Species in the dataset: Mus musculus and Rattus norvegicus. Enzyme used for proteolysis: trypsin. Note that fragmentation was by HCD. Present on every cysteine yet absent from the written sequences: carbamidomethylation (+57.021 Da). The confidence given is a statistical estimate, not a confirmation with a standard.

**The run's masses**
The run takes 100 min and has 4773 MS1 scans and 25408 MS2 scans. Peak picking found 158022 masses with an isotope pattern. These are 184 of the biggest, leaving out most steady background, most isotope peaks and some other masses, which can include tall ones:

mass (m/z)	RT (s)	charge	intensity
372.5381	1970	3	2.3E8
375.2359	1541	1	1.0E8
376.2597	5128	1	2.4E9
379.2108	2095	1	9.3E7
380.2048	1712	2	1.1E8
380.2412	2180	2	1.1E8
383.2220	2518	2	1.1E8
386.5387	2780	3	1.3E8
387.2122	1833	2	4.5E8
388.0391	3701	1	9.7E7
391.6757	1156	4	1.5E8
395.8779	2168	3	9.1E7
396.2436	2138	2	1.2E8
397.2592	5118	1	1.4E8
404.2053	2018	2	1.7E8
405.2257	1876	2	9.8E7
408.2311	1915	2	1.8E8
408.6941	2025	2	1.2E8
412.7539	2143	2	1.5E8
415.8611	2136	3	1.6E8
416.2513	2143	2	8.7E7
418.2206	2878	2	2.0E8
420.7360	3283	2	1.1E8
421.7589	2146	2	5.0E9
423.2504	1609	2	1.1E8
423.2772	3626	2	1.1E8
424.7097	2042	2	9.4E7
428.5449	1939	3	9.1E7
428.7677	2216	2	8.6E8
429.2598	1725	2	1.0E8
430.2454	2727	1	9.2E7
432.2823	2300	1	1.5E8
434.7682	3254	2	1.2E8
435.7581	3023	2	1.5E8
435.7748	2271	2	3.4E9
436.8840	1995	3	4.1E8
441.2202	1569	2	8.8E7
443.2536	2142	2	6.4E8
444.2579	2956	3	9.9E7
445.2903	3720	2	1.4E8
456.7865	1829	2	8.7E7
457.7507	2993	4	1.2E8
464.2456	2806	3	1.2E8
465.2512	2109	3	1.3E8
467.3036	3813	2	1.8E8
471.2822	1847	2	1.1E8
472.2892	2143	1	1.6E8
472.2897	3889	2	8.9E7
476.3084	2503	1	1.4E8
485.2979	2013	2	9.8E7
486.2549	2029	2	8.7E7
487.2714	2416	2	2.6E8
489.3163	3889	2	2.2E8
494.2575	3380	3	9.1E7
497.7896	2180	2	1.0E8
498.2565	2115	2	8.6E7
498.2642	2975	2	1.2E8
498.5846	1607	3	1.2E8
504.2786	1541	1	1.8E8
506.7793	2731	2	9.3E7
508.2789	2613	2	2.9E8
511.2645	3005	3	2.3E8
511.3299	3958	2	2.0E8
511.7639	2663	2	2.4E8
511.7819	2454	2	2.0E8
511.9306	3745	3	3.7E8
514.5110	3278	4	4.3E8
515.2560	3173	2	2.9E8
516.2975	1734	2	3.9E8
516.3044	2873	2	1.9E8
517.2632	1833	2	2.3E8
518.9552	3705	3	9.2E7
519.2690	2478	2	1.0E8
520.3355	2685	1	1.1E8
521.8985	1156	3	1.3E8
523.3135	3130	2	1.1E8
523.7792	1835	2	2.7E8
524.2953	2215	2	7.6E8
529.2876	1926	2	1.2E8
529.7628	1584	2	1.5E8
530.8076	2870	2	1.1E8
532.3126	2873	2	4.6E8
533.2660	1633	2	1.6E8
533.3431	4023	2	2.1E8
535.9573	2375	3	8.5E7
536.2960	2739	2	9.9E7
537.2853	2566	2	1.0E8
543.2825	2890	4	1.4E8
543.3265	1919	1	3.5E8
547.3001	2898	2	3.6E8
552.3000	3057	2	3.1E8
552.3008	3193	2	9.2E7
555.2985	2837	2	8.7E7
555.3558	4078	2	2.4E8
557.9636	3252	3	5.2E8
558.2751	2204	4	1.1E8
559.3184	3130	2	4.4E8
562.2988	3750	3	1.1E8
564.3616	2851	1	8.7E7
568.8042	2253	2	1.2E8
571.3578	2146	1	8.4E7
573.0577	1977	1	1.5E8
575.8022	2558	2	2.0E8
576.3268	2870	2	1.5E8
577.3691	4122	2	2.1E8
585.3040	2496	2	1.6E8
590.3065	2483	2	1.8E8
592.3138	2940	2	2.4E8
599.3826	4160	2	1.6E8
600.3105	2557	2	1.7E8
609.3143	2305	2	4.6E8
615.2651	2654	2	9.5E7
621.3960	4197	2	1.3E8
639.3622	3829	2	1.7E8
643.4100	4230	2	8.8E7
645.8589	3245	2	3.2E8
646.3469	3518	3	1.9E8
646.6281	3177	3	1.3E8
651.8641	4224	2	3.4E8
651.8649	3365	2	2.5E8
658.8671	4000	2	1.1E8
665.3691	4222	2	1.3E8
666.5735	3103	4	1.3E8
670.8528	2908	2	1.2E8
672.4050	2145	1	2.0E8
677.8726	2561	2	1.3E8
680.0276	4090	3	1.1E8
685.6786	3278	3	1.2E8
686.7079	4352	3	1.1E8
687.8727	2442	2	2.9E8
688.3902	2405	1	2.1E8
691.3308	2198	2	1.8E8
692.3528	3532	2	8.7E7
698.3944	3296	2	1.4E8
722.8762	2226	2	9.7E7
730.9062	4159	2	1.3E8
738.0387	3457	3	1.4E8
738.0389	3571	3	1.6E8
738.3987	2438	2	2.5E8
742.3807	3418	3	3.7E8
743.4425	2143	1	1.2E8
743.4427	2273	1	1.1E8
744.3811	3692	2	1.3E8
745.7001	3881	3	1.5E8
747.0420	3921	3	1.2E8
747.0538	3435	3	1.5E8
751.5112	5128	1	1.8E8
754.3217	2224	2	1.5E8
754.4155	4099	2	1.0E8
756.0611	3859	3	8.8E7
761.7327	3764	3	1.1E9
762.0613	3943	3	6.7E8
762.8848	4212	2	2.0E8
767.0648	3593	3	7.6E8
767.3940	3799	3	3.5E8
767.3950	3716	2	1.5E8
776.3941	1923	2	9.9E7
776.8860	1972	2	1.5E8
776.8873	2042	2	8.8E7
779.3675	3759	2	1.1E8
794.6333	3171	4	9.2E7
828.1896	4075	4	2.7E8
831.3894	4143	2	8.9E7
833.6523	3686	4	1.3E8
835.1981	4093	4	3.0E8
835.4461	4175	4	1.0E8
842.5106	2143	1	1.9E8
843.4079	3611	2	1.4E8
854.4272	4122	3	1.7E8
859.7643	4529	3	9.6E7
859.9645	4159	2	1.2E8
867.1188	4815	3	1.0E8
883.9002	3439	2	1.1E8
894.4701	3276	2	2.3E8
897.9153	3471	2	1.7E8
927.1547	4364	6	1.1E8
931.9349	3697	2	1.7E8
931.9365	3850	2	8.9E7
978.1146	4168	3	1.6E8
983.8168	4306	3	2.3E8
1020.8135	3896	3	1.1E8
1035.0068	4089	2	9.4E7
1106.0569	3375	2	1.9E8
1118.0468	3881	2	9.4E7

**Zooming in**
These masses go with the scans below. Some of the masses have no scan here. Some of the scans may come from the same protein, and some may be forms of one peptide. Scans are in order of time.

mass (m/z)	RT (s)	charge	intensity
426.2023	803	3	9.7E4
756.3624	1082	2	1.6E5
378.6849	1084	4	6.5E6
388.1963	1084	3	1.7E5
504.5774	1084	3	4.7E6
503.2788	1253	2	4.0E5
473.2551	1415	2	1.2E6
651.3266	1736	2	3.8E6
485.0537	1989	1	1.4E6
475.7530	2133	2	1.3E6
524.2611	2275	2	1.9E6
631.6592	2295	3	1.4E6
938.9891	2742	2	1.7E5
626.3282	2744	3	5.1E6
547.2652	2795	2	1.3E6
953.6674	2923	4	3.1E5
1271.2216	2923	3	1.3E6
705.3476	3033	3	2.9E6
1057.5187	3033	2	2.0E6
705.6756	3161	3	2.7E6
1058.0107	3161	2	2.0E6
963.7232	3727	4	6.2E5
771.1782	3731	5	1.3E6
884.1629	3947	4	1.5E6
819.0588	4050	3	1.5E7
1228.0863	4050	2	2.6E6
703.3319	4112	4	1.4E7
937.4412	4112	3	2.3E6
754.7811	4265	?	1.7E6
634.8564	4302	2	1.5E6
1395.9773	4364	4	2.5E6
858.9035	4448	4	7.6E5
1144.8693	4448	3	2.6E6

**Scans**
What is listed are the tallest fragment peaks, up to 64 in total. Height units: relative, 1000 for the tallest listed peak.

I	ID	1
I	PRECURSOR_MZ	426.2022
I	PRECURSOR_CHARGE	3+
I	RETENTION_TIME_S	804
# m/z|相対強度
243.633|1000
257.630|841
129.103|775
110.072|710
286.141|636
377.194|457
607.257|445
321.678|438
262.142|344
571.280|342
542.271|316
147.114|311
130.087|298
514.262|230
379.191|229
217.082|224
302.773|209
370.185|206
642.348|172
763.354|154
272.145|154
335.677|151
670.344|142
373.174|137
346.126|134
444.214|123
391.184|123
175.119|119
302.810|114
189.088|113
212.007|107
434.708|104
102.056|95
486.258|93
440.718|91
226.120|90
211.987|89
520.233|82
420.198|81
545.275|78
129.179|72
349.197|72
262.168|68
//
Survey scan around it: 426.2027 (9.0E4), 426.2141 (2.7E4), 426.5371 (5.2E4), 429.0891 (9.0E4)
Fragment ions: 102.056 (E immonium), 110.072 (H immonium), 129.103 (y1-H2O), 130.087 (y1-NH3), 147.114 (y1), 189.088 (int. SE-CO), 217.082 (int. SE), 257.630 (b4²⁺), 262.142 (y2), 286.141 (b5²⁺), 335.677 (b6²⁺), 346.126 (int. SEE), 349.197 (a3), 370.185 (b7-H2O²⁺), 373.174 (y3-H2O), 377.194 (b3), 379.191 (b7²⁺), 391.184 (y3), 420.198 (prec-H2O³⁺), 434.708 (b8-H2O²⁺), 486.258 (a4), 514.262 (b4), 520.233 (y4), 571.280 (b5), 607.257 (y5), 642.348 (a6), 670.344 (b6), 763.354 (y7)
Putative peptide: RYGHGVSEEDK - confident, 99%

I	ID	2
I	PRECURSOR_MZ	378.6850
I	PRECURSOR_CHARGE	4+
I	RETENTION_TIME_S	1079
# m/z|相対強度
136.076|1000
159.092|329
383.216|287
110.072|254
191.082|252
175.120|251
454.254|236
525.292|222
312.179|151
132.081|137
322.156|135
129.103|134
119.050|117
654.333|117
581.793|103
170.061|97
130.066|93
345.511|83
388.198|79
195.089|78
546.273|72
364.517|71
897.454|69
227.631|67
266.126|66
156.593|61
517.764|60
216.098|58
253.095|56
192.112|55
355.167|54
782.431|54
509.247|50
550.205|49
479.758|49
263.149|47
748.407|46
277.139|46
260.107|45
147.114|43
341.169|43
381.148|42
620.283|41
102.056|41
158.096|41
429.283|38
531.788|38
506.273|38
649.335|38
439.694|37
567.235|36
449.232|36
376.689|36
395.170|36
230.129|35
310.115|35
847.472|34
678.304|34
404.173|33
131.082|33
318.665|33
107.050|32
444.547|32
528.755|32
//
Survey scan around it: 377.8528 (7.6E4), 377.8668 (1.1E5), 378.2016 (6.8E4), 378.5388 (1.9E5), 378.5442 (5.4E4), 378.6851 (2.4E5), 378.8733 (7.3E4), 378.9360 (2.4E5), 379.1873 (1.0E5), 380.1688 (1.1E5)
Fragment ions: 102.056 (E immonium), 110.072 (H immonium), 136.076 (Y immonium), 156.593 (y2²⁺), 159.092 (W immonium), 175.120 (y1), 192.112 (y3²⁺), 195.089 (int. GH), 227.631 (y4²⁺), 253.095 (int. HD), 263.149 (y5²⁺), 266.126 (int. AGH), 310.115 (int. GHD), 312.179 (y2), 318.665 (y6-H2O²⁺), 322.156 (a2), 345.511 (y9³⁺), 364.517 (y10³⁺), 383.216 (y3), 388.198 (y11³⁺), 449.232 (y8²⁺), 454.254 (y4), 509.247 (y9-NH3²⁺), 517.764 (y9²⁺), 525.292 (y5), 546.273 (y10²⁺), 581.793 (y11²⁺), 654.333 (y6), 782.431 (y7), 897.454 (y8)
Putative peptide: YWAGHDKEAAAHR - confident, 99%

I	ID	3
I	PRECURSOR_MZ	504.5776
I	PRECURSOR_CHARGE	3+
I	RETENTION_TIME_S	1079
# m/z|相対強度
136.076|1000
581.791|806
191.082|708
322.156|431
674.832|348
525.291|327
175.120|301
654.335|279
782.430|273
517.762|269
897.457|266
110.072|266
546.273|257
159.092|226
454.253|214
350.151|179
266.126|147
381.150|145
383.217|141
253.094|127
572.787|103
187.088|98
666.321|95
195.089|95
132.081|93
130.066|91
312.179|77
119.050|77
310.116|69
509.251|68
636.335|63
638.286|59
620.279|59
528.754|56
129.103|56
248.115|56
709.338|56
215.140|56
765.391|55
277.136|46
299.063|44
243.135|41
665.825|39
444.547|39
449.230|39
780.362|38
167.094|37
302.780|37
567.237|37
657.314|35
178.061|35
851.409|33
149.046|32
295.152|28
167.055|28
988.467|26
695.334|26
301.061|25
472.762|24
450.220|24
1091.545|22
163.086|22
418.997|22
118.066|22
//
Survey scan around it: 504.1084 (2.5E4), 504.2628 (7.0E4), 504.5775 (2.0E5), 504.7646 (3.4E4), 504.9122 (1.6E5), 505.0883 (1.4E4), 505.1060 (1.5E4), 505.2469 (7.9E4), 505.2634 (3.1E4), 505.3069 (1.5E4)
Same neutral mass as scan 2, at another charge and at about the same time. Recurring here: that scan's y5, y6, y7, y8, y8²⁺, y9²⁺, y10²⁺ and y11²⁺.
Fragment ions: 110.072 (H immonium), 136.076 (Y immonium), 159.092 (W immonium), 167.094 (int. GH-CO), 175.120 (y1), 195.089 (int. GH), 253.094 (int. HD), 266.126 (int. AGH), 295.152 (y2-NH3), 310.116 (int. GHD), 312.179 (y2), 322.156 (a2), 350.151 (b2), 383.217 (y3), 449.230 (y8²⁺), 450.220 (y12³⁺), 454.253 (y4), 509.251 (y9-NH3²⁺), 517.762 (y9²⁺), 525.291 (y5), 546.273 (y10²⁺), 572.787 (y11-H2O²⁺), 581.791 (y11²⁺), 654.335 (y6), 665.825 (y12-H2O²⁺), 666.321 (y12-NH3²⁺), 674.832 (y12²⁺), 782.430 (y7), 897.457 (y8), 1091.545 (y10)
Putative peptide: YWAGHDKEAAAHR - confident, 99%

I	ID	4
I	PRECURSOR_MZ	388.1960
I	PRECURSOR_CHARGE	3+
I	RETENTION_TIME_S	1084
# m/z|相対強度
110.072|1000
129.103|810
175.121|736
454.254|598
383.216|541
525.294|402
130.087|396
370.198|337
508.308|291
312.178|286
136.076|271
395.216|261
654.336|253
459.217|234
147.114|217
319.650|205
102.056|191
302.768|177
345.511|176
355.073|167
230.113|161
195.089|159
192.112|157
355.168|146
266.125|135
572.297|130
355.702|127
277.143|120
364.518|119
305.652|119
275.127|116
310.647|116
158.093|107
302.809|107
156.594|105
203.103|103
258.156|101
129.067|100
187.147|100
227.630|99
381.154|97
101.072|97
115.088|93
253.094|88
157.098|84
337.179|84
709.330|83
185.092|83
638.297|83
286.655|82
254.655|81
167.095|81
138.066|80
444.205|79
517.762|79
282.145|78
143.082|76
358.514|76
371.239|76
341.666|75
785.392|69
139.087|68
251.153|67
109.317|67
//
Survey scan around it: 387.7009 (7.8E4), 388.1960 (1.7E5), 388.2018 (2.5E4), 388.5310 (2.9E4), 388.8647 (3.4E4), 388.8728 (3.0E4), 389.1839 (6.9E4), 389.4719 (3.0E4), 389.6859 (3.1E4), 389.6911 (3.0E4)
Relative to scan 2, this peptide measures about 349.14 Da lighter. The two peak together, so the shorter may have broken off the longer in the ion source. Recurring here: scan 2's y3²⁺, y4, y4²⁺, y5, y6, y9²⁺, y9³⁺ and y10³⁺.
Fragment ions: 101.072 (a2), 102.056 (E immonium), 110.072 (H immonium), 115.088 (int. AA-CO), 129.067 (b2), 143.082 (int. AA), 156.594 (y2²⁺), 158.093 (y1-NH3), 167.095 (int. GH-CO), 175.121 (y1), 192.112 (y3²⁺), 195.089 (int. GH), 227.630 (y4²⁺), 253.094 (int. HD), 266.125 (b3), 310.647 (b6-H2O²⁺), 312.178 (y2), 319.650 (b6²⁺), 345.511 (y9³⁺), 355.168 (b7²⁺), 364.518 (y10³⁺), 381.154 (b4), 383.216 (y3), 454.254 (y4), 517.762 (y9²⁺), 525.294 (y5), 638.297 (b6), 654.336 (y6), 709.330 (b7)
Putative peptide: AGHDKEAAAHR - confident, 99%

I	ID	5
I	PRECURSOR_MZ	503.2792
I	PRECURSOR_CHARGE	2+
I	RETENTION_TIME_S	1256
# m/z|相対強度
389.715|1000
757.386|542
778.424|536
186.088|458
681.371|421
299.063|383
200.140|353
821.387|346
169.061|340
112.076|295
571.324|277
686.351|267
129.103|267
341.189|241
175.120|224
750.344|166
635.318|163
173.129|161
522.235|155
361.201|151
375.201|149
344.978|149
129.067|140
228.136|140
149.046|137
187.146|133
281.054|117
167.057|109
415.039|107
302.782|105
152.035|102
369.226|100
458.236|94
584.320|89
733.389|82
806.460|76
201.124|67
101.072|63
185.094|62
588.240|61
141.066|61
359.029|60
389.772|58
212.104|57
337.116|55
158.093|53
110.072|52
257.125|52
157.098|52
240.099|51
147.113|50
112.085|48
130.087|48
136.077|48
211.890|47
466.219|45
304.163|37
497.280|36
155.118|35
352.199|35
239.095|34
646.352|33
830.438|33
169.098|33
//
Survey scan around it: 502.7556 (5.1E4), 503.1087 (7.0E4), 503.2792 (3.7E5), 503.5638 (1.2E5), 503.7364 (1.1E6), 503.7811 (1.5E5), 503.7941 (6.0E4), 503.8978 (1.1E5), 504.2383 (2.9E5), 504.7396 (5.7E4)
Fragment ions: 101.072 (Q immonium), 129.103 (a1), 158.093 (y1-NH3), 175.120 (y1), 200.140 (a2), 228.136 (b2), 341.189 (y6²⁺), 352.199 (y3-NH3), 369.226 (y3), 389.715 (y7²⁺), 497.280 (y4), 584.320 (y5), 681.371 (y6), 778.424 (y7)
Putative peptide: K(+27.99)APPSQPPR - leaning, 70% or (+27.99)-KAPPSQPPR - doubtful, 15%

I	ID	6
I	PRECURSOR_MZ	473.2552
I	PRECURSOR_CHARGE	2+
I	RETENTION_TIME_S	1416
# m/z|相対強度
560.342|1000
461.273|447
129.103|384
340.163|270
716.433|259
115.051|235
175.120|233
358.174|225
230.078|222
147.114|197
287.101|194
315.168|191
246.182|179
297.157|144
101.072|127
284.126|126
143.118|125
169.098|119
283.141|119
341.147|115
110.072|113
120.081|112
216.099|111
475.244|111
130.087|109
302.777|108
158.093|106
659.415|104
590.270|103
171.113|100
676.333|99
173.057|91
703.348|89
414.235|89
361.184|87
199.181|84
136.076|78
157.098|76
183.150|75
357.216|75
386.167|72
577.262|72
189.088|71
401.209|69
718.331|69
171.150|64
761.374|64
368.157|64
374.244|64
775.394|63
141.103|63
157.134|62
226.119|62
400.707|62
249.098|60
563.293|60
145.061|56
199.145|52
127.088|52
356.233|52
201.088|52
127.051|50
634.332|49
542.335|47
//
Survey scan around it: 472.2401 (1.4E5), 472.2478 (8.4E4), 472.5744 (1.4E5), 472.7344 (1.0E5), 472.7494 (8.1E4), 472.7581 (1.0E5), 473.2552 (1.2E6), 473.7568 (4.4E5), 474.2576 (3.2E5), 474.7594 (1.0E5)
Fragment ions: 101.072 (Q immonium), 115.051 (b2), 129.103 (y1-H2O), 130.087 (y1-NH3), 147.114 (y1), 230.078 (b3), 246.182 (y2), 287.101 (b4), 297.157 (int. VSQ-H2O), 315.168 (int. VSQ), 356.233 (y3-H2O), 357.216 (y3-NH3), 358.174 (a5), 368.157 (b5-H2O), 374.244 (y3), 386.167 (b5), 414.235 (int. VVSQ), 461.273 (y4), 542.335 (y5-H2O), 560.342 (y5), 659.415 (y6), 716.433 (y7)
Putative peptide: GGDGVVSQVK - confident, 99%

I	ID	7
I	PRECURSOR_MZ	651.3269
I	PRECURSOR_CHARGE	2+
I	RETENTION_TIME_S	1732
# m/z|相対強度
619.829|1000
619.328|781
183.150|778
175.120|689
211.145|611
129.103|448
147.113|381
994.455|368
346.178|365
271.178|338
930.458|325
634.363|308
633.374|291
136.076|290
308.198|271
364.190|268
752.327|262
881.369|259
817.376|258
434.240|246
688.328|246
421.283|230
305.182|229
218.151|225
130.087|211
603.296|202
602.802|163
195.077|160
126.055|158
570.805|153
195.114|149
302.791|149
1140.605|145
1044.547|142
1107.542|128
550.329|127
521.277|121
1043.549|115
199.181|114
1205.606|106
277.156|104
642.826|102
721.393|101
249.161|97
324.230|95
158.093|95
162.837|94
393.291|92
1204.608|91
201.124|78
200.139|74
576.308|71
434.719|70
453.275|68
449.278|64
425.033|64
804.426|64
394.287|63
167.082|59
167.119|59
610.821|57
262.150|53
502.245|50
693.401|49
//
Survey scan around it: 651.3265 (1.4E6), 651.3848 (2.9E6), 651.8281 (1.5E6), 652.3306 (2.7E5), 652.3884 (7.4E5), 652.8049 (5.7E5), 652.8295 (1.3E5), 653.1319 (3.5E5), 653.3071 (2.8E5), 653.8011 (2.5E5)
Fragment ions: 129.103 (y1-H2O), 130.087 (y1-NH3), 147.113 (y1), 167.119 (a2), 195.114 (b2), 200.139 (y2-H2O), 201.124 (y2-NH3), 218.151 (y2), 305.182 (y3), 308.198 (b3), 324.230 (int. PII), 393.291 (a4), 421.283 (b4), 453.275 (int. PIIE), 550.329 (b5), 570.805 (y11-CH4SO²⁺), 602.802 (y11²⁺), 619.328 (prec-CH4SO²⁺), 619.829 (prec-CH4SO²⁺ isotope), 688.328 (y7-CH4SO), 693.401 (a7), 721.393 (b7), 752.327 (y7), 804.426 (b8-CH4SO), 817.376 (y8-CH4SO), 881.369 (y8), 930.458 (y9-CH4SO), 994.455 (y9), 1043.549 (y10-CH4SO), 1044.547 (y10-CH4SO isotope), 1107.542 (y10)
Putative peptide: PPIIEGNM(+15.99)ESAK - confident, 99%

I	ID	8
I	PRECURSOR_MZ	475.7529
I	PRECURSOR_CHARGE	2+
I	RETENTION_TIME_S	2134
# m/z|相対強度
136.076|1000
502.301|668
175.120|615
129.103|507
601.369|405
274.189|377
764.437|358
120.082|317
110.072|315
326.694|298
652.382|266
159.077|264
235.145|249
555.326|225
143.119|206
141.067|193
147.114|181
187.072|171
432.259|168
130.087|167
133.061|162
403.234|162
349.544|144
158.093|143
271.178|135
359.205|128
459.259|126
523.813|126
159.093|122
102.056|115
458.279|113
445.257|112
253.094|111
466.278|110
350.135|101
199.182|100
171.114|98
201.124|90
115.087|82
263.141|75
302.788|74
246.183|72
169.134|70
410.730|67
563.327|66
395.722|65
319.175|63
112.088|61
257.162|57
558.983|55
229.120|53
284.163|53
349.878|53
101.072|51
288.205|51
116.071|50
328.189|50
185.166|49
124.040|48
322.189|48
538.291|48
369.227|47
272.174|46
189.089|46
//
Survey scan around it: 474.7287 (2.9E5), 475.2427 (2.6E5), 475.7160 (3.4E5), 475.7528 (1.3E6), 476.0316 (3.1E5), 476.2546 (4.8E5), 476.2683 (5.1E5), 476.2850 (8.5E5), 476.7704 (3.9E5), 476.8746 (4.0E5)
Fragment ions: 102.056 (E immonium), 112.088 (R-NH3 immonium), 136.076 (Y immonium), 158.093 (y1-NH3), 159.077 (a2), 175.120 (y1), 187.072 (b2), 201.124 (int. VE-CO), 229.120 (int. VE), 235.145 (int. YV-CO), 257.162 (y2-NH3), 263.141 (int. YV), 274.189 (y2), 328.189 (int. VVE), 350.135 (b3), 403.234 (y3), 502.301 (y4), 601.369 (y5), 764.437 (y6)
Putative peptide: GEYVVEVR - confident, 99%

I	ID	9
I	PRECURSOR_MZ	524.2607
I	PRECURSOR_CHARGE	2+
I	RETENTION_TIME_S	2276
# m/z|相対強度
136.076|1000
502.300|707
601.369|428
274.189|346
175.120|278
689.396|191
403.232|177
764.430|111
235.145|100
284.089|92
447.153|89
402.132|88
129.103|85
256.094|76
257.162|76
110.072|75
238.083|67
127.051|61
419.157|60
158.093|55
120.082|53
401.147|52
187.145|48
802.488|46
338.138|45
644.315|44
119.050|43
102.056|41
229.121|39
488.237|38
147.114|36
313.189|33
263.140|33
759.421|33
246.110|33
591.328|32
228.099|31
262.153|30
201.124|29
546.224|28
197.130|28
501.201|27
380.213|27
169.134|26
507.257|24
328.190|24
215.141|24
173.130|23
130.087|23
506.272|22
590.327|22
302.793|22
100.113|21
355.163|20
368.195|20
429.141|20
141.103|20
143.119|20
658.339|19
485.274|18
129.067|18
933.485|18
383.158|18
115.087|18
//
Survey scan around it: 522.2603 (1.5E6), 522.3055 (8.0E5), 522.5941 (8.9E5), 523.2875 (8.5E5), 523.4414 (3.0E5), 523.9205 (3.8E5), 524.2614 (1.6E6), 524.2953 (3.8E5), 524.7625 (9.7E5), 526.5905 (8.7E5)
Against scan 8, the neutral mass is about 97.02 Da heavier. Recurring here: scan 8's y1, y2, y3, y4, y5 and y6. Moved by the same mass: scan 8's b2 to 284.089 (b3 here), b3 to 447.153 (b4 here).
Fragment ions: 102.056 (E immonium), 127.051 (a2), 136.076 (Y immonium), 158.093 (y1-NH3), 175.120 (y1), 201.124 (int. VE-CO), 229.121 (int. VE), 235.145 (int. YV-CO), 256.094 (a3), 257.162 (y2-NH3), 263.140 (int. YV), 274.189 (y2), 284.089 (b3), 328.190 (int. VVE), 403.232 (y3), 419.157 (a4), 429.141 (b4-H2O), 447.153 (b4), 485.274 (y4-NH3), 502.300 (y4), 546.224 (b5), 601.369 (y5), 764.430 (y6)
Putative peptide: D(-18.01)GEYVVEVR - tentative, 60% or DGE(-18.01)YVVEVR - doubtful, 25%

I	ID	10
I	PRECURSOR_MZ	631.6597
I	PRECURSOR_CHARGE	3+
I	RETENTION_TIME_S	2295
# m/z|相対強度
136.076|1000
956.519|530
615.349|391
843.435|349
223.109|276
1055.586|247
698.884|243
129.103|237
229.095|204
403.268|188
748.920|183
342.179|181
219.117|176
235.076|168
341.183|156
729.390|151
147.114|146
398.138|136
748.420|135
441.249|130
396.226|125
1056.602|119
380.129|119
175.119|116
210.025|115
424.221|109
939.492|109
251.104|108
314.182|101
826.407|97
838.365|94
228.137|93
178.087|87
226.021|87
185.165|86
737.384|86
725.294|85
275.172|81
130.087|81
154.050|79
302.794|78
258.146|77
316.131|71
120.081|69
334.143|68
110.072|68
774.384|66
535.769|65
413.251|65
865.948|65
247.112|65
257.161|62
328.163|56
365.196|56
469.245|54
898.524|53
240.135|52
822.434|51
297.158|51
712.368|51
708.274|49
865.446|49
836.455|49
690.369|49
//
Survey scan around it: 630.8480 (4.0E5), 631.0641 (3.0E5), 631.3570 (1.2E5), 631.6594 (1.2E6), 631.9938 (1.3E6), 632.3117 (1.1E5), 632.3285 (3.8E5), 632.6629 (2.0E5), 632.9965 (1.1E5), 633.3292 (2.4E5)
Fragment ions: 129.103 (y1-H2O), 130.087 (y1-NH3), 136.076 (Y immonium), 147.114 (y1), 219.117 (int. M(+15.99)V-CO), 223.109 (a2), 228.137 (int. NL), 229.095 (int. NN), 235.076 (int. SM(+15.99)), 247.112 (int. M(+15.99)V), 251.104 (b2), 257.161 (y2-H2O), 258.146 (y2-NH3), 275.172 (y2), 328.163 (int. VGGN), 334.143 (b3-CH4SO), 341.183 (int. PDK), 342.179 (int. INN), 365.196 (y6²⁺), 380.129 (b3-H2O), 398.138 (b3), 403.268 (y3), 441.249 (int. VINN), 469.245 (int. PDKQ), 615.349 (y5), 690.369 (y13-NH3²⁺), 698.884 (y13²⁺), 708.274 (b7-NH3), 712.368 (y6-NH3), 725.294 (b7), 729.390 (y6), 748.420 (y14²⁺), 748.920 (y14²⁺ isotope), 774.384 (b8-CH4SO), 826.407 (y7-NH3), 843.435 (y7), 865.446 (y16²⁺), 865.948 (y16²⁺ isotope), 939.492 (y8-NH3), 956.519 (y8), 1055.586 (y9)
Putative peptide: YSM(+15.99)VGGNLVINNPDKQK - confident, 99%

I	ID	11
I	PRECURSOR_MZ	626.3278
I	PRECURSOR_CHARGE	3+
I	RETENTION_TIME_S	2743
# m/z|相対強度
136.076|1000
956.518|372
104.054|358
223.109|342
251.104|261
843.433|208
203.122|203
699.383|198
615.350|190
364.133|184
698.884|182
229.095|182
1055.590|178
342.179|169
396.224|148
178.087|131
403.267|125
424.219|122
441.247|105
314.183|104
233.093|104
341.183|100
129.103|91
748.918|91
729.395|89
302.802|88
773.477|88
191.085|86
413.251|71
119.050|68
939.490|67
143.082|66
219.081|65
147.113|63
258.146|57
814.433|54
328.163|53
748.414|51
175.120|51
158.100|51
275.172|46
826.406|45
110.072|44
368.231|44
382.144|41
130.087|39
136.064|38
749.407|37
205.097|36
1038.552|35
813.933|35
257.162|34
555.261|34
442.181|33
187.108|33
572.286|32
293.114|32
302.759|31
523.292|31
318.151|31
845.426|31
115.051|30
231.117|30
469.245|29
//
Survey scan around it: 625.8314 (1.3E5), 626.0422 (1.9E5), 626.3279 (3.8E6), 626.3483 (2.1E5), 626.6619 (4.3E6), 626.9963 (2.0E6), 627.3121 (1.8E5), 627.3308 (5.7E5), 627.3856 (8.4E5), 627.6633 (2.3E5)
Relative to scan 10, the neutral mass is about 16.00 Da lighter. Shared peaks include scan 10's y3, y5, y6, y7, y8, y9, y13²⁺ and y14²⁺. Shifted by that mass: that scan's b3 to 382.144.
Fragment ions: 104.054 (M immonium), 115.051 (int. GG), 129.103 (y1-H2O), 130.087 (y1-NH3), 136.076 (Y immonium), 147.113 (y1), 191.085 (int. SM-CO), 203.122 (int. MV-CO), 219.081 (int. SM), 223.109 (a2), 229.095 (int. NN), 231.117 (int. MV), 233.093 (b2-H2O), 251.104 (b2), 257.162 (y2-H2O), 258.146 (y2-NH3), 275.172 (y2), 318.151 (int. SMV), 328.163 (int. VGGN), 341.183 (int. PDK), 342.179 (int. INN), 364.133 (b3-H2O), 382.144 (b3), 403.267 (y3), 441.247 (int. VINN), 469.245 (int. PDKQ), 615.350 (y5), 698.884 (y13²⁺), 699.383 (y13²⁺ isotope), 729.395 (y6), 748.414 (y14²⁺), 748.918 (y14²⁺ isotope), 813.933 (y15²⁺), 814.433 (y15²⁺ isotope), 826.406 (y7-NH3), 843.433 (y7), 939.490 (y8-NH3), 956.518 (y8), 1038.552 (y9-NH3), 1055.590 (y9)
Putative peptide: YSMVGGNLVINNPDKQK - confident, 99%

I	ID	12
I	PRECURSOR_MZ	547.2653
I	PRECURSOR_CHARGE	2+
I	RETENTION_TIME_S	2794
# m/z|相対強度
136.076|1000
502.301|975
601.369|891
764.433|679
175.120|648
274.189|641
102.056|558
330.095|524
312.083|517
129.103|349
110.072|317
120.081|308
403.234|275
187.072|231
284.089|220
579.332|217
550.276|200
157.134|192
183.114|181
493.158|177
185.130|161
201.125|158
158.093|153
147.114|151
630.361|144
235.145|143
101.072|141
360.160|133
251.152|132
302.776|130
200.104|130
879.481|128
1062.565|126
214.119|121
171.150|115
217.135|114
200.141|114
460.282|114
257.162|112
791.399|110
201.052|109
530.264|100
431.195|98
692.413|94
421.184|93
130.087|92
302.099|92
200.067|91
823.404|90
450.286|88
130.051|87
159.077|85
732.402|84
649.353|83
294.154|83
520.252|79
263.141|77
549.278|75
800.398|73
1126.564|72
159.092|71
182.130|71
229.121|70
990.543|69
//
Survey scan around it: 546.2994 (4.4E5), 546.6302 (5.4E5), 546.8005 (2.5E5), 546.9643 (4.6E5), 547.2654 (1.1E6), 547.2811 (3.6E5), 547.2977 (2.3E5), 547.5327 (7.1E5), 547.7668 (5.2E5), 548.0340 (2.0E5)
Relative to scan 8, the neutral mass is about 143.02 Da heavier. The peaks in common include that scan's y1, y2, y3, y4, y5 and y6. Moved by the same mass: scan 8's b2 to 330.095 (b3 here), b3 to 493.158 (b4 here).
Fragment ions: 102.056 (E immonium), 136.076 (Y immonium), 158.093 (y1-NH3), 159.077 (int. GE-CO), 175.120 (y1), 187.072 (int. GE), 201.052 (b2), 201.125 (int. VE-CO), 229.121 (int. VE), 235.145 (int. YV-CO), 257.162 (y2-NH3), 263.141 (int. YV), 274.189 (y2), 302.099 (a3), 312.083 (b3-H2O), 330.095 (b3), 403.234 (y3), 493.158 (b4), 502.301 (y4), 601.369 (y5), 764.433 (y6)
Putative peptide: (+27.99)-DGEYVVEVR - fairly confident, 90%

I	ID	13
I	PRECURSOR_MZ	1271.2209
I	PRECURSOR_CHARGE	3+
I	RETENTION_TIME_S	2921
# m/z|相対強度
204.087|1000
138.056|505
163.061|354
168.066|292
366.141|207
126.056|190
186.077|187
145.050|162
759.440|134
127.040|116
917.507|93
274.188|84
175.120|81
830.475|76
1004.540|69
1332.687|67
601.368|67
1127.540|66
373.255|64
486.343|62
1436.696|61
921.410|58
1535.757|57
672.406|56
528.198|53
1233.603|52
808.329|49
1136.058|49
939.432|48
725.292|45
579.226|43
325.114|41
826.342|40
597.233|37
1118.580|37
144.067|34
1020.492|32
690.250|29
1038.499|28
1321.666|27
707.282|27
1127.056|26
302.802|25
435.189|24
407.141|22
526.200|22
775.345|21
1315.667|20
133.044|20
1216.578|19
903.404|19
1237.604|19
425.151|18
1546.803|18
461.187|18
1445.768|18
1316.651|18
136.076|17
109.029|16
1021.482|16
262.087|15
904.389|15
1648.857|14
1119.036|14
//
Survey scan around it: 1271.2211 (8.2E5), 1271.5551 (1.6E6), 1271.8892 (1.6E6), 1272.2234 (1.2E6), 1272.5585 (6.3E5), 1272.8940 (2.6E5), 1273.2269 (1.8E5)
Fragment ions: 133.044 (C(cam) immonium), 136.076 (Y immonium), 138.056 (HexNAc fragment oxonium), 144.067 (HexNAc fragment oxonium), 168.066 (HexNAc-2H2O oxonium), 175.120 (y1), 186.077 (HexNAc-H2O oxonium), 204.087 (HexNAc oxonium), 262.087 (int. TC), 274.188 (y2), 366.141 (HexHexNAc oxonium), 373.255 (y3), 407.141 (b3-H2O), 425.151 (b3), 486.343 (y4), 526.200 (b4), 528.198 (Hex2HexNAc oxonium), 579.226 (b5-H2O), 597.233 (b5), 601.368 (y5), 672.406 (y6), 707.282 (b6-H2O), 725.292 (b6), 759.440 (y7), 808.329 (b7-H2O), 826.342 (b7), 830.475 (y8), 917.507 (y9), 921.410 (b8-H2O), 939.432 (b8), 1004.540 (y10), 1020.492 (b9-H2O), 1021.482 (b9-NH3), 1038.499 (b9), 1118.580 (y11), 1136.058 (Y0²⁺), 1216.578 (y12-NH3), 1233.603 (y12), 1237.604 (Y1²⁺), 1315.667 (y13-NH3), 1332.687 (y13), 1445.768 (y14), 1546.803 (y15)
Putative peptide: YTCTAQTIVDNSSASADLVVR carrying about 1541 Da of N-glycan of unsettled composition - fairly confident, 90%

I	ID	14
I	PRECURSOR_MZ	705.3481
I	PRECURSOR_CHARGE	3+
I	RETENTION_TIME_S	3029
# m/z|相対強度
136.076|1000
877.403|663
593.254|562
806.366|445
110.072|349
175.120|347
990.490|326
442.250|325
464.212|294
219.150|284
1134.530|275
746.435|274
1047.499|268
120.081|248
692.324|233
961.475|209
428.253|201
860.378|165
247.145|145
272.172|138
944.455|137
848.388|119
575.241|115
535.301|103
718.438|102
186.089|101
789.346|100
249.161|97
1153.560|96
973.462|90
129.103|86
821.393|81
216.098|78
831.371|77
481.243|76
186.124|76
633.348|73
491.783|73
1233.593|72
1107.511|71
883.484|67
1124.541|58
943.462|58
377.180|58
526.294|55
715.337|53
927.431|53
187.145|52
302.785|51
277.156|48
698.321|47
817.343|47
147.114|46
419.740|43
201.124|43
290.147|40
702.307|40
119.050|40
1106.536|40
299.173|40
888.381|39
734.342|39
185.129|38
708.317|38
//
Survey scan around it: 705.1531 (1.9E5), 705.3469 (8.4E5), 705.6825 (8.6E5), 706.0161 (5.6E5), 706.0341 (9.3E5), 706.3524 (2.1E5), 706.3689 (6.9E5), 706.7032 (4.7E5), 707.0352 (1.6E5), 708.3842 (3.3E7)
Fragment ions: 120.081 (F immonium), 136.076 (Y immonium), 175.120 (y1), 185.129 (int. IA), 186.089 (int. AN), 216.098 (int. SQ), 219.150 (a2), 247.145 (b2), 249.161 (int. LY-CO), 277.156 (int. LY), 290.147 (y2), 299.173 (int. IAN), 377.180 (y3), 464.212 (y4), 575.241 (y5-H2O), 593.254 (y5), 692.324 (y6), 789.346 (y7-NH3), 806.366 (y7), 831.371 (b8-NH3), 848.388 (b8), 860.378 (y8-NH3), 877.403 (y8), 943.462 (b9-H2O), 944.455 (b9-NH3), 961.475 (b9), 973.462 (y9-NH3), 990.490 (y9), 1106.536 (b10-H2O), 1107.511 (b10-NH3), 1124.541 (b10), 1153.560 (y10)
Putative peptide: FVSQTNGNLYIANVESSDR - confident, 99%
Probably co-isolated: RPPAPNLHVSPELFCEPR, 3+, precursor 706.03. Ions: 272.172 (y2), 633.348 (b6), 708.317 (y5), 746.435 (b7), 1047.499 (y8), 1134.530 (y9), 1233.593 (y10)

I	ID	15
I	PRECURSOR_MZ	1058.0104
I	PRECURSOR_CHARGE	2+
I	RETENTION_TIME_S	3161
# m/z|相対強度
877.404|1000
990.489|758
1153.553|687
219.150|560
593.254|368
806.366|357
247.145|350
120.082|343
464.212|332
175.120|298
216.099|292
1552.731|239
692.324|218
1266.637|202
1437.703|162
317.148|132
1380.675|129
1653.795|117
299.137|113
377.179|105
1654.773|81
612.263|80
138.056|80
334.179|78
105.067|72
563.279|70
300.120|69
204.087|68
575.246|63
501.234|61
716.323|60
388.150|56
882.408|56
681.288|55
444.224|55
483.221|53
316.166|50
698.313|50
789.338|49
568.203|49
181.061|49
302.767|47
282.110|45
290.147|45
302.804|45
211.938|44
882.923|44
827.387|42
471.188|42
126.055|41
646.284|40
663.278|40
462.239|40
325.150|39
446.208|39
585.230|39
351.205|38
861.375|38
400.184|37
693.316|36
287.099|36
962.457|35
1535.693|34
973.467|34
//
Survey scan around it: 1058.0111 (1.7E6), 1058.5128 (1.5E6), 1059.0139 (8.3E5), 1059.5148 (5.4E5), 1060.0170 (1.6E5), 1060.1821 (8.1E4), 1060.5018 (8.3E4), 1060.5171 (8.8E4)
Compared with scan 14, the neutral mass is about 0.98 Da heavier. The peaks in common include that scan's y3, y4, y5, y6, y7, y8, y9 and y10. Moved by the same mass: that scan's b9 to 962.457.
Fragment ions: 120.082 (F immonium), 175.120 (y1), 216.099 (int. SQ), 219.150 (a2), 247.145 (b2), 287.099 (int. N(+0.98)GN), 290.147 (y2), 299.137 (int. SQT-H2O), 316.166 (b3-H2O), 317.148 (int. SQT), 334.179 (b3), 377.179 (y3), 388.150 (int. TN(+0.98)GN), 400.184 (int. N(+0.98)GNL), 444.224 (b4-H2O), 462.239 (b4), 464.212 (y4), 563.279 (b5), 575.246 (y5-H2O), 593.254 (y5), 692.324 (y6), 789.338 (y7-NH3), 806.366 (y7), 827.387 (y15²⁺), 877.404 (y8), 882.408 (y16-H2O²⁺), 962.457 (b9), 973.467 (y9-NH3), 990.489 (y9), 1153.553 (y10), 1266.637 (y11), 1380.675 (y12), 1437.703 (y13), 1535.693 (y14-NH3), 1552.731 (y14)
Putative peptide: FVSQTN(+0.98)GNLYIANVESSDR - confident, 99%

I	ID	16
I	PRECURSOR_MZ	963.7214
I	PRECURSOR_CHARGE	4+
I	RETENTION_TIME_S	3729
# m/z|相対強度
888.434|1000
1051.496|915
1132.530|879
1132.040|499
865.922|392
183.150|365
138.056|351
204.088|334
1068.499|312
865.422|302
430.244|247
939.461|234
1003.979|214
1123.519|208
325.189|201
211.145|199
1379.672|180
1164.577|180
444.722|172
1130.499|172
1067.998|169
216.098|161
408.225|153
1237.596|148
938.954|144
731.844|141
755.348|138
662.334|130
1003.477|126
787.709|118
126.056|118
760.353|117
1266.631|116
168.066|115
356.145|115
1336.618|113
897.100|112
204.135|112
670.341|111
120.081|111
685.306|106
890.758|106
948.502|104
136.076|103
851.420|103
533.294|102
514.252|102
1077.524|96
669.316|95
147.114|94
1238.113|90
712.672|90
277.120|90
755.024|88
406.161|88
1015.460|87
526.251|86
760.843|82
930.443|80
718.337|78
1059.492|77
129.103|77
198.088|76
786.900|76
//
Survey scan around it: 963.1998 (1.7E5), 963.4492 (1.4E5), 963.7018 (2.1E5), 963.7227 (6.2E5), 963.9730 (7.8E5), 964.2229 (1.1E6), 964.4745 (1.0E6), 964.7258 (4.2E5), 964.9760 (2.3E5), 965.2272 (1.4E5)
Relative to scan 1, the neutral mass is about 2575.27 Da heavier. Recurring here: that scan's b4, b6 and y1.
Fragment ions: 120.081 (F immonium), 129.103 (y1-H2O), 136.076 (Y immonium), 147.114 (y1), 183.150 (int. PI-CO), 198.088 (int. NT-H2O), 204.135 (y2), 211.145 (int. PI), 216.098 (int. NT), 277.120 (int. FE), 325.189 (int. PIN), 356.145 (int. PEE), 406.161 (int. FEE), 444.722 (y8²⁺), 514.252 (b4), 526.251 (y9²⁺), 533.294 (y5), 662.334 (y6), 669.316 (b18³⁺), 670.341 (b6), 685.306 (int. PEESLE), 731.844 (b13²⁺), 755.024 (b20³⁺), 760.353 (b14²⁺), 786.900 (y14-NH3²⁺), 865.422 (b16²⁺), 865.922 (b16²⁺ isotope), 888.434 (y8), 930.443 (b17-NH3²⁺), 938.954 (b17²⁺), 939.461 (b17²⁺ isotope), 1003.477 (b18²⁺), 1003.979 (b18²⁺ isotope), 1015.460 (b9), 1051.496 (y9), 1059.492 (b19-NH3²⁺), 1067.998 (b19²⁺), 1068.499 (b19²⁺ isotope), 1123.519 (b20-NH3²⁺), 1130.499 (b10), 1132.040 (b20²⁺), 1164.577 (y10), 1379.672 (y12)
Putative peptide: RYGHGVSEEDKGFGPIFEEQPINTIYPEESLEGK - confident, 99%

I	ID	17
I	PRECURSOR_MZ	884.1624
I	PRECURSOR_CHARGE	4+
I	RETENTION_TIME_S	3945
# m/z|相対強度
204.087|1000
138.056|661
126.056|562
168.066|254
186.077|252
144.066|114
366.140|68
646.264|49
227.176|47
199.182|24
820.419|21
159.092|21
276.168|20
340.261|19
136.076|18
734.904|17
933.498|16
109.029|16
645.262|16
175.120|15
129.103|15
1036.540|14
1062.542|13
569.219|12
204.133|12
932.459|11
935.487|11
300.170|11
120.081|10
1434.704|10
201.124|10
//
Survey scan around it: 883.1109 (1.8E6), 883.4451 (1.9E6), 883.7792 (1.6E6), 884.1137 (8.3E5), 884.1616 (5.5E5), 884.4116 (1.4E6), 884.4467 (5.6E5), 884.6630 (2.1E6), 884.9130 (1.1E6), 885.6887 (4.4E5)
Fragment ions: none made
Putative peptide: unassigned

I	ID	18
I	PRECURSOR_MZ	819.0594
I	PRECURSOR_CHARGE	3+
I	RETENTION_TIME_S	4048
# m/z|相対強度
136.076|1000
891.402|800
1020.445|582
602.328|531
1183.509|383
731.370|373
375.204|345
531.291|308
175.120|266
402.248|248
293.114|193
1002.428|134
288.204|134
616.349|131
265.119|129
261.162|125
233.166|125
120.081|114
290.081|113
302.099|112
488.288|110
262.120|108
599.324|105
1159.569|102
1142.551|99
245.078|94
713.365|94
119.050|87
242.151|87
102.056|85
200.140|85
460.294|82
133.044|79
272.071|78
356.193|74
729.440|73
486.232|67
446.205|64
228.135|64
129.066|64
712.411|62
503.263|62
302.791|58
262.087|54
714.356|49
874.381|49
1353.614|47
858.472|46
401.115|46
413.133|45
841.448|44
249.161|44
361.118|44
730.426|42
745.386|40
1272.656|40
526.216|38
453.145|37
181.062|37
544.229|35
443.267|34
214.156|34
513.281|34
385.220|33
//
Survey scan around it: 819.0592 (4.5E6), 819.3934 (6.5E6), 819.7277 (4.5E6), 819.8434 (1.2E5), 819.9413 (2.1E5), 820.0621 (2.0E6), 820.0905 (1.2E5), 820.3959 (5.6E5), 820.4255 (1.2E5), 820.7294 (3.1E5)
Fragment ions: 102.056 (E immonium), 120.081 (F immonium), 133.044 (C(cam) immonium), 136.076 (Y immonium), 175.120 (y1), 200.140 (int. NI-CO), 214.156 (int. IQ-CO), 228.135 (int. NI), 233.166 (a2), 242.151 (int. IQ), 245.078 (int. ED), 261.162 (b2), 262.087 (int. EC-CO), 262.120 (int. FN), 265.119 (int. YE-CO), 272.071 (int. EC-H2O), 288.204 (y2), 290.081 (int. EC), 293.114 (int. YE), 302.099 (int. DEG), 356.193 (int. NIQ), 361.118 (int. CEA), 375.204 (b3), 385.220 (y3-NH3), 402.248 (y3), 446.205 (y7²⁺), 453.145 (int. YEC), 460.294 (a4), 488.288 (b4), 503.263 (int. FNIQ), 513.281 (y4-H2O), 531.291 (y4), 599.324 (b5-NH3), 602.328 (y5), 616.349 (b5), 712.411 (b6-NH3), 713.365 (y6-H2O), 731.370 (y6), 841.448 (b7-NH3), 858.472 (b7), 874.381 (y7-NH3), 891.402 (y7), 1002.428 (y8-H2O), 1020.445 (y8), 1142.551 (b10-NH3), 1159.569 (b10), 1183.509 (y9), 1272.656 (b11), 1353.614 (y11)
Putative peptide: IFNIQLEDEGLYECEAENIR - confident, 99%

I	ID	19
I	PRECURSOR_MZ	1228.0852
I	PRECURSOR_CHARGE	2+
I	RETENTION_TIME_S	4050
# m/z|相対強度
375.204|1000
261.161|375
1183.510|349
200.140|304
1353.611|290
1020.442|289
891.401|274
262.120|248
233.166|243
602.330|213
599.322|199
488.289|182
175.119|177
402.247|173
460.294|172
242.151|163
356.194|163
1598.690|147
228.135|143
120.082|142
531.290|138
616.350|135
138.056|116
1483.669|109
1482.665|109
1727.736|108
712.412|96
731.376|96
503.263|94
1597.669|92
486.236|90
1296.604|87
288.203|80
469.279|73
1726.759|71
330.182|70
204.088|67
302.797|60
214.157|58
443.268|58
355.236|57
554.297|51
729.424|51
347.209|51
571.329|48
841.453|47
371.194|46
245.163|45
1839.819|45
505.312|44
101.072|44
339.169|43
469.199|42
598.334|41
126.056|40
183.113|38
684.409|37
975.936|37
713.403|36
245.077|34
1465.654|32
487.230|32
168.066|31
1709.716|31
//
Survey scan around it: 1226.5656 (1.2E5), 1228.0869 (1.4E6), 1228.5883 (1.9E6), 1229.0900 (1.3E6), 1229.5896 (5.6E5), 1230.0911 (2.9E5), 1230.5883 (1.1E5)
The same neutral mass as scan 18, at another charge and at about the same time. Shared peaks include that scan's y3, y4, y5, y6, y7, y8, y9 and y11.
Fragment ions: 101.072 (Q immonium), 120.082 (F immonium), 175.119 (y1), 200.140 (int. NI-CO), 214.157 (int. IQ-CO), 228.135 (int. NI), 233.166 (a2), 242.151 (int. IQ), 245.077 (int. ED), 261.161 (b2), 262.120 (int. FN), 288.203 (y2), 347.209 (a3), 355.236 (int. IQL), 356.194 (int. NIQ), 371.194 (int. QLE), 375.204 (b3), 402.247 (y3), 460.294 (a4), 469.279 (int. NIQL), 488.289 (b4), 503.263 (int. FNIQ), 531.290 (y4), 598.334 (b5-H2O), 599.322 (b5-NH3), 602.330 (y5), 616.350 (b5), 712.412 (b6-NH3), 729.424 (b6), 731.376 (y6), 841.453 (b7-NH3), 891.401 (y7), 975.936 (y16-NH3²⁺), 1020.442 (y8), 1183.510 (y9), 1296.604 (y10), 1353.611 (y11), 1465.654 (y12-NH3), 1482.665 (y12), 1483.669 (y12 isotope), 1597.669 (y13), 1709.716 (y14-NH3), 1839.819 (y15)
Putative peptide: IFNIQLEDEGLYECEAENIR - confident, 99%

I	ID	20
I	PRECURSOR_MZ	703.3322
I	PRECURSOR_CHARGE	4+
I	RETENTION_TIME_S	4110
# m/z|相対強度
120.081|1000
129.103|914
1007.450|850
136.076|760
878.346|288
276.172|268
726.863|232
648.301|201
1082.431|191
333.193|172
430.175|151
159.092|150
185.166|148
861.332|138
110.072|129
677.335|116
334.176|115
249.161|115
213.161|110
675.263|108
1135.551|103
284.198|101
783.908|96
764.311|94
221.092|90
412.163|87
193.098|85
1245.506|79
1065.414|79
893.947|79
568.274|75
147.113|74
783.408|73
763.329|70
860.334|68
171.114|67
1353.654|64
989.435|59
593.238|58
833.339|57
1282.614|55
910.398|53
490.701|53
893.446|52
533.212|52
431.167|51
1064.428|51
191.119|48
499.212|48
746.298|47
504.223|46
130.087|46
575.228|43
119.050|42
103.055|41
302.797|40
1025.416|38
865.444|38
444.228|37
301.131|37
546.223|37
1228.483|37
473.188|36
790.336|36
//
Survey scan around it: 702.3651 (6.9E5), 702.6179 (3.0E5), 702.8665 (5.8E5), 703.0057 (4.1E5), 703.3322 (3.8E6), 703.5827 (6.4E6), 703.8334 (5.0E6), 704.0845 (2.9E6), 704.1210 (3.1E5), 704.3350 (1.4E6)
Fragment ions: 110.072 (H immonium), 120.081 (F immonium), 129.103 (y1-H2O), 130.087 (y1-NH3), 136.076 (Y immonium), 147.113 (y1), 159.092 (W immonium), 171.114 (int. VA), 185.166 (int. IV-CO), 193.098 (int. YG-CO), 213.161 (int. IV), 221.092 (int. YG), 276.172 (int. FK), 284.198 (int. IVA), 301.131 (int. YH), 333.193 (y2), 334.176 (int. GYI), 412.163 (b3-H2O), 430.175 (b3), 431.167 (b7-NH3²⁺), 444.228 (y3-H2O), 504.223 (y8²⁺), 533.212 (b9-NH3²⁺), 546.223 (int. PFDGE), 568.274 (y9²⁺), 575.228 (b4-H2O), 593.238 (b4), 648.301 (y5), 675.263 (int. PFDGEE), 677.335 (y11²⁺), 726.863 (y12²⁺), 746.298 (b6-H2O), 763.329 (y6), 764.311 (b6), 783.408 (y13²⁺), 783.908 (y13²⁺ isotope), 860.334 (b7-H2O), 878.346 (b7), 893.446 (y15²⁺), 893.947 (y15²⁺ isotope), 910.398 (y7), 989.435 (y8-H2O), 1007.450 (y8), 1025.416 (b8), 1064.428 (b9-H2O), 1065.414 (b9-NH3), 1082.431 (b9), 1135.551 (y9), 1228.483 (b10-NH3), 1245.506 (b10), 1282.614 (y10), 1353.654 (y11)
Putative peptide: EYHYGNNFGYIVAFKPFDGEEWK - confident, 99%

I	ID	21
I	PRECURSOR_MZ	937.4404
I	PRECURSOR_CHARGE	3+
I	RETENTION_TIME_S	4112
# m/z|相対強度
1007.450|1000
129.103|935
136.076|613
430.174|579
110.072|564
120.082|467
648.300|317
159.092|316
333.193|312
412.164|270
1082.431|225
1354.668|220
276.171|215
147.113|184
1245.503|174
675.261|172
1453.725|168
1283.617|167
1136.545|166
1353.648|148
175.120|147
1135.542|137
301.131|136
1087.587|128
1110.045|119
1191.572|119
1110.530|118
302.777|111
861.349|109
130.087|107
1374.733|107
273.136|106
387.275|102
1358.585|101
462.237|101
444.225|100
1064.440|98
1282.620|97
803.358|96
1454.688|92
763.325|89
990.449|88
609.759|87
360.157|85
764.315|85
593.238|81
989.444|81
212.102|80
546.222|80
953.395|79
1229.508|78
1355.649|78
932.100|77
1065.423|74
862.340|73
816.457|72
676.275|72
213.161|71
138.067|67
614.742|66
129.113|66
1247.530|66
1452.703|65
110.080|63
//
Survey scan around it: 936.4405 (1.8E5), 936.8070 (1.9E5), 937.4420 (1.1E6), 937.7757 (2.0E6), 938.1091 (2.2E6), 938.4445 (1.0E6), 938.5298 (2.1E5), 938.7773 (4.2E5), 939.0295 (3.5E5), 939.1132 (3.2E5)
Same neutral mass as scan 20, in a different charge state and at about the same time. Recurring here: that scan's y1, y2, y5, y6, y8, y9, y10 and y11.
Fragment ions: 110.072 (H immonium), 120.082 (F immonium), 129.103 (y1-H2O), 130.087 (y1-NH3), 136.076 (Y immonium), 147.113 (y1), 159.092 (W immonium), 213.161 (int. IV), 273.136 (int. YH-CO), 276.171 (int. FK), 301.131 (int. YH), 333.193 (y2), 360.157 (int. PFD), 412.164 (b3-H2O), 430.174 (b3), 444.225 (y3-H2O), 462.237 (y3), 546.222 (int. PFDGE), 593.238 (b4), 614.742 (b10-NH3²⁺), 648.300 (y5), 675.261 (int. PFDGEE), 763.325 (y6), 989.444 (y8-H2O), 990.449 (y8-H2O isotope), 1007.450 (y8), 1064.440 (b9-H2O), 1065.423 (b9-NH3), 1082.431 (b9), 1110.530 (b19²⁺), 1135.542 (y9), 1136.545 (y9 isotope), 1245.503 (b10), 1282.620 (y10), 1353.648 (y11), 1358.585 (b11), 1452.703 (y12)
Putative peptide: EYHYGNNFGYIVAFKPFDGEEWK - confident, 99%

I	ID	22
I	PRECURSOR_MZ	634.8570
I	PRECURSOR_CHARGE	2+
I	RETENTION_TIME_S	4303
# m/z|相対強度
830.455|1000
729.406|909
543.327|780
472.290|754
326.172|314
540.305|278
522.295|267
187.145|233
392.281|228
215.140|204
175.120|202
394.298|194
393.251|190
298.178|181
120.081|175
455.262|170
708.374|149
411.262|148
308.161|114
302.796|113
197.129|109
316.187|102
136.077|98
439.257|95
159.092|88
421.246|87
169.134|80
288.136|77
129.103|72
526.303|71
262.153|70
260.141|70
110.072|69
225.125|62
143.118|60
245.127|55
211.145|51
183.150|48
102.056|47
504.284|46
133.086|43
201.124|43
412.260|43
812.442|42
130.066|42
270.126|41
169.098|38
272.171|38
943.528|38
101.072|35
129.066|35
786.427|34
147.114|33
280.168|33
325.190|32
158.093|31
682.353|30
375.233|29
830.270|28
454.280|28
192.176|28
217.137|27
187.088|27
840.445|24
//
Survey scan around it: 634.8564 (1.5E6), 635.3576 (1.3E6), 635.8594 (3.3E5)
Fragment ions: 158.093 (y1-NH3), 159.092 (W immonium), 169.098 (int. AP), 175.120 (y1), 183.150 (int. PL-CO), 187.145 (int. LT-CO), 197.129 (a2), 201.124 (int. LS), 211.145 (int. PL), 215.140 (int. LT), 225.125 (b2), 245.127 (y2-NH3), 260.141 (int. TW-CO), 262.153 (y2), 270.126 (int. TW-H2O), 288.136 (int. TW), 298.178 (a3), 308.161 (b3-H2O), 316.187 (int. TIT), 326.172 (b3), 375.233 (y3), 411.262 (a4), 421.246 (b4-H2O), 439.257 (b4), 454.280 (y4-H2O), 455.262 (y4-NH3), 472.290 (y4), 522.295 (b5-H2O), 526.303 (y5-NH3), 540.305 (b5), 543.327 (y5), 708.374 (b6-H2O), 729.406 (y6), 812.442 (y7-H2O), 830.455 (y7)
Putative peptide: E(-18.01)LTITWAPLSR - tentative, 45% or ELT(-18.01)ITWAPLSR - tentative, 40%

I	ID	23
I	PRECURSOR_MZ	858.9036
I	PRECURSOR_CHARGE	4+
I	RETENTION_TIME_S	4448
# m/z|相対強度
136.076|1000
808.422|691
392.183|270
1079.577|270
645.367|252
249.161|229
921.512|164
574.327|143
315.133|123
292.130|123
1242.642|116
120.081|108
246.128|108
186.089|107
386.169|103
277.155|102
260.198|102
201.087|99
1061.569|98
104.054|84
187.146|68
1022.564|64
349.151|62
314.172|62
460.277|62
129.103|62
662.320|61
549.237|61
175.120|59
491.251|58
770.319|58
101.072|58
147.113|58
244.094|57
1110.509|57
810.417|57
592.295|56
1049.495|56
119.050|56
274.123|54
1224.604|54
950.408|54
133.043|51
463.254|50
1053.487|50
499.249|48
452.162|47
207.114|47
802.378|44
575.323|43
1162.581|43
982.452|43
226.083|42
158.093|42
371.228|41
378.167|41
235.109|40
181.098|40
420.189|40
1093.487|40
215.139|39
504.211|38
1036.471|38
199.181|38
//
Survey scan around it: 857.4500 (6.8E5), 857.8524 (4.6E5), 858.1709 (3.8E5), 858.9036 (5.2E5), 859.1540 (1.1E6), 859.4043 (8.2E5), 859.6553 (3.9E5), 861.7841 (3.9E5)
Fragment ions: 101.072 (Q immonium), 104.054 (M immonium), 120.081 (F immonium), 129.103 (y1-H2O), 133.043 (C(cam) immonium), 136.076 (Y immonium), 147.113 (y1), 158.093 (int. NA-CO), 186.089 (int. NA), 187.146 (int. TI-CO), 201.087 (int. AE), 207.114 (int. AY-CO), 215.139 (int. TI), 226.083 (int. EN-H2O), 235.109 (int. AY), 244.094 (int. EN), 246.128 (int. CI-CO), 249.161 (a2), 260.198 (y2), 274.123 (int. CI), 277.155 (b2), 292.130 (int. YQ), 314.172 (int. IAE), 315.133 (int. ENA), 349.151 (int. NAY), 371.228 (y3-H2O), 378.167 (int. YDV), 386.169 (int. AENA), 392.183 (b3), 420.189 (int. YANA), 452.162 (int. YQC), 460.277 (y4), 463.254 (a4), 491.251 (b4), 574.327 (y5), 592.295 (b5), 645.367 (y6), 808.422 (y7), 921.512 (y8), 982.452 (b8), 1022.564 (y9), 1036.471 (b9-NH3), 1053.487 (b9), 1061.569 (y10-H2O), 1079.577 (y10), 1093.487 (b10-NH3), 1110.509 (b10), 1242.642 (y11)
Putative peptide: LYDVTFENAGMYQCIAENAYGTIYANAELK - confident, 99%

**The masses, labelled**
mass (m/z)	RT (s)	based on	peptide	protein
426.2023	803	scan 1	RYGHGVSEEDK	Cntn1
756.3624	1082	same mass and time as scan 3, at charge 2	YWAGHDKEAAAHR	Cntn1
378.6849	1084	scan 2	YWAGHDKEAAAHR	Cntn1
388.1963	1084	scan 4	AGHDKEAAAHR	Cntn1
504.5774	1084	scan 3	YWAGHDKEAAAHR	Cntn1
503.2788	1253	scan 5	K(+27.99)APPSQPPR (site uncertain)	Cntn1
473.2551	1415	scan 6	GGDGVVSQVK	Cntn1
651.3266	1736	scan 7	PPIIEGNM(+15.99)ESAK	Cntn1
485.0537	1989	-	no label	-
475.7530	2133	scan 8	GEYVVEVR	Cntn1
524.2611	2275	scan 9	D(-18.01)GEYVVEVR (site uncertain)	Cntn1
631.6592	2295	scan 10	YSM(+15.99)VGGNLVINNPDKQK	Cntn1
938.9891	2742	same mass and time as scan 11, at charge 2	YSMVGGNLVINNPDKQK	Cntn1
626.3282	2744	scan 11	YSMVGGNLVINNPDKQK	Cntn1
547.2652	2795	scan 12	(+27.99)-DGEYVVEVR	Cntn1
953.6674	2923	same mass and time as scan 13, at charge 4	YTCTAQTIVDNSSASADLVVR carrying about 1541 Da of N-glycan of unsettled composition	Cntn1
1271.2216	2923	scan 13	YTCTAQTIVDNSSASADLVVR, glycosylated (about 1541 Da of glycan, composition uncertain)	Cntn1
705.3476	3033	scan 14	FVSQTNGNLYIANVESSDR	Cntn1
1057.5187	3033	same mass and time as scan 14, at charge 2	FVSQTNGNLYIANVESSDR	Cntn1
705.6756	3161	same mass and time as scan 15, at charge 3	FVSQTN(+0.98)GNLYIANVESSDR	Cntn1
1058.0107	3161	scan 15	FVSQTN(+0.98)GNLYIANVESSDR	Cntn1
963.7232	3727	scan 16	RYGHGVSEEDKGFGPIFEEQPINTIYPEESLEGK	Cntn1
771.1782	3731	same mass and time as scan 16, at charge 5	RYGHGVSEEDKGFGPIFEEQPINTIYPEESLEGK	Cntn1
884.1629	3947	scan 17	no label	-
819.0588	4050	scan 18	IFNIQLEDEGLYECEAENIR	Cntn1
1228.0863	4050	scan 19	IFNIQLEDEGLYECEAENIR	Cntn1
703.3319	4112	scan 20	EYHYGNNFGYIVAFKPFDGEEWK	Cntn1
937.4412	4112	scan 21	EYHYGNNFGYIVAFKPFDGEEWK	Cntn1
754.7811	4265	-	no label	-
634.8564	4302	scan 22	E(-18.01)LTITWAPLSR (site uncertain)	Cntn1
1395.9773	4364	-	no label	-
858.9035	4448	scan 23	LYDVTFENAGMYQCIAENAYGTIYANAELK	Cntn1
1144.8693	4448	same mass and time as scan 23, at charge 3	LYDVTFENAGMYQCIAENAYGTIYANAELK	Cntn1

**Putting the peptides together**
- Scans 1, 2, 3, 4, 5, 6, 7, 8, 9, 10, 11, 12, 13, 14, 15, 16, 18, 19, 20, 21, 22 and 23: 16 peptides of Contactin-1 (Cntn1, Q63198, Rattus norvegicus). These scans cover residues 27-60, 91-107, 188-206, 297-316, 378-407, 583-603, 658-669, 724-757, 846-858, 904-912, 971-979 and 984-993 of its 1021 residues.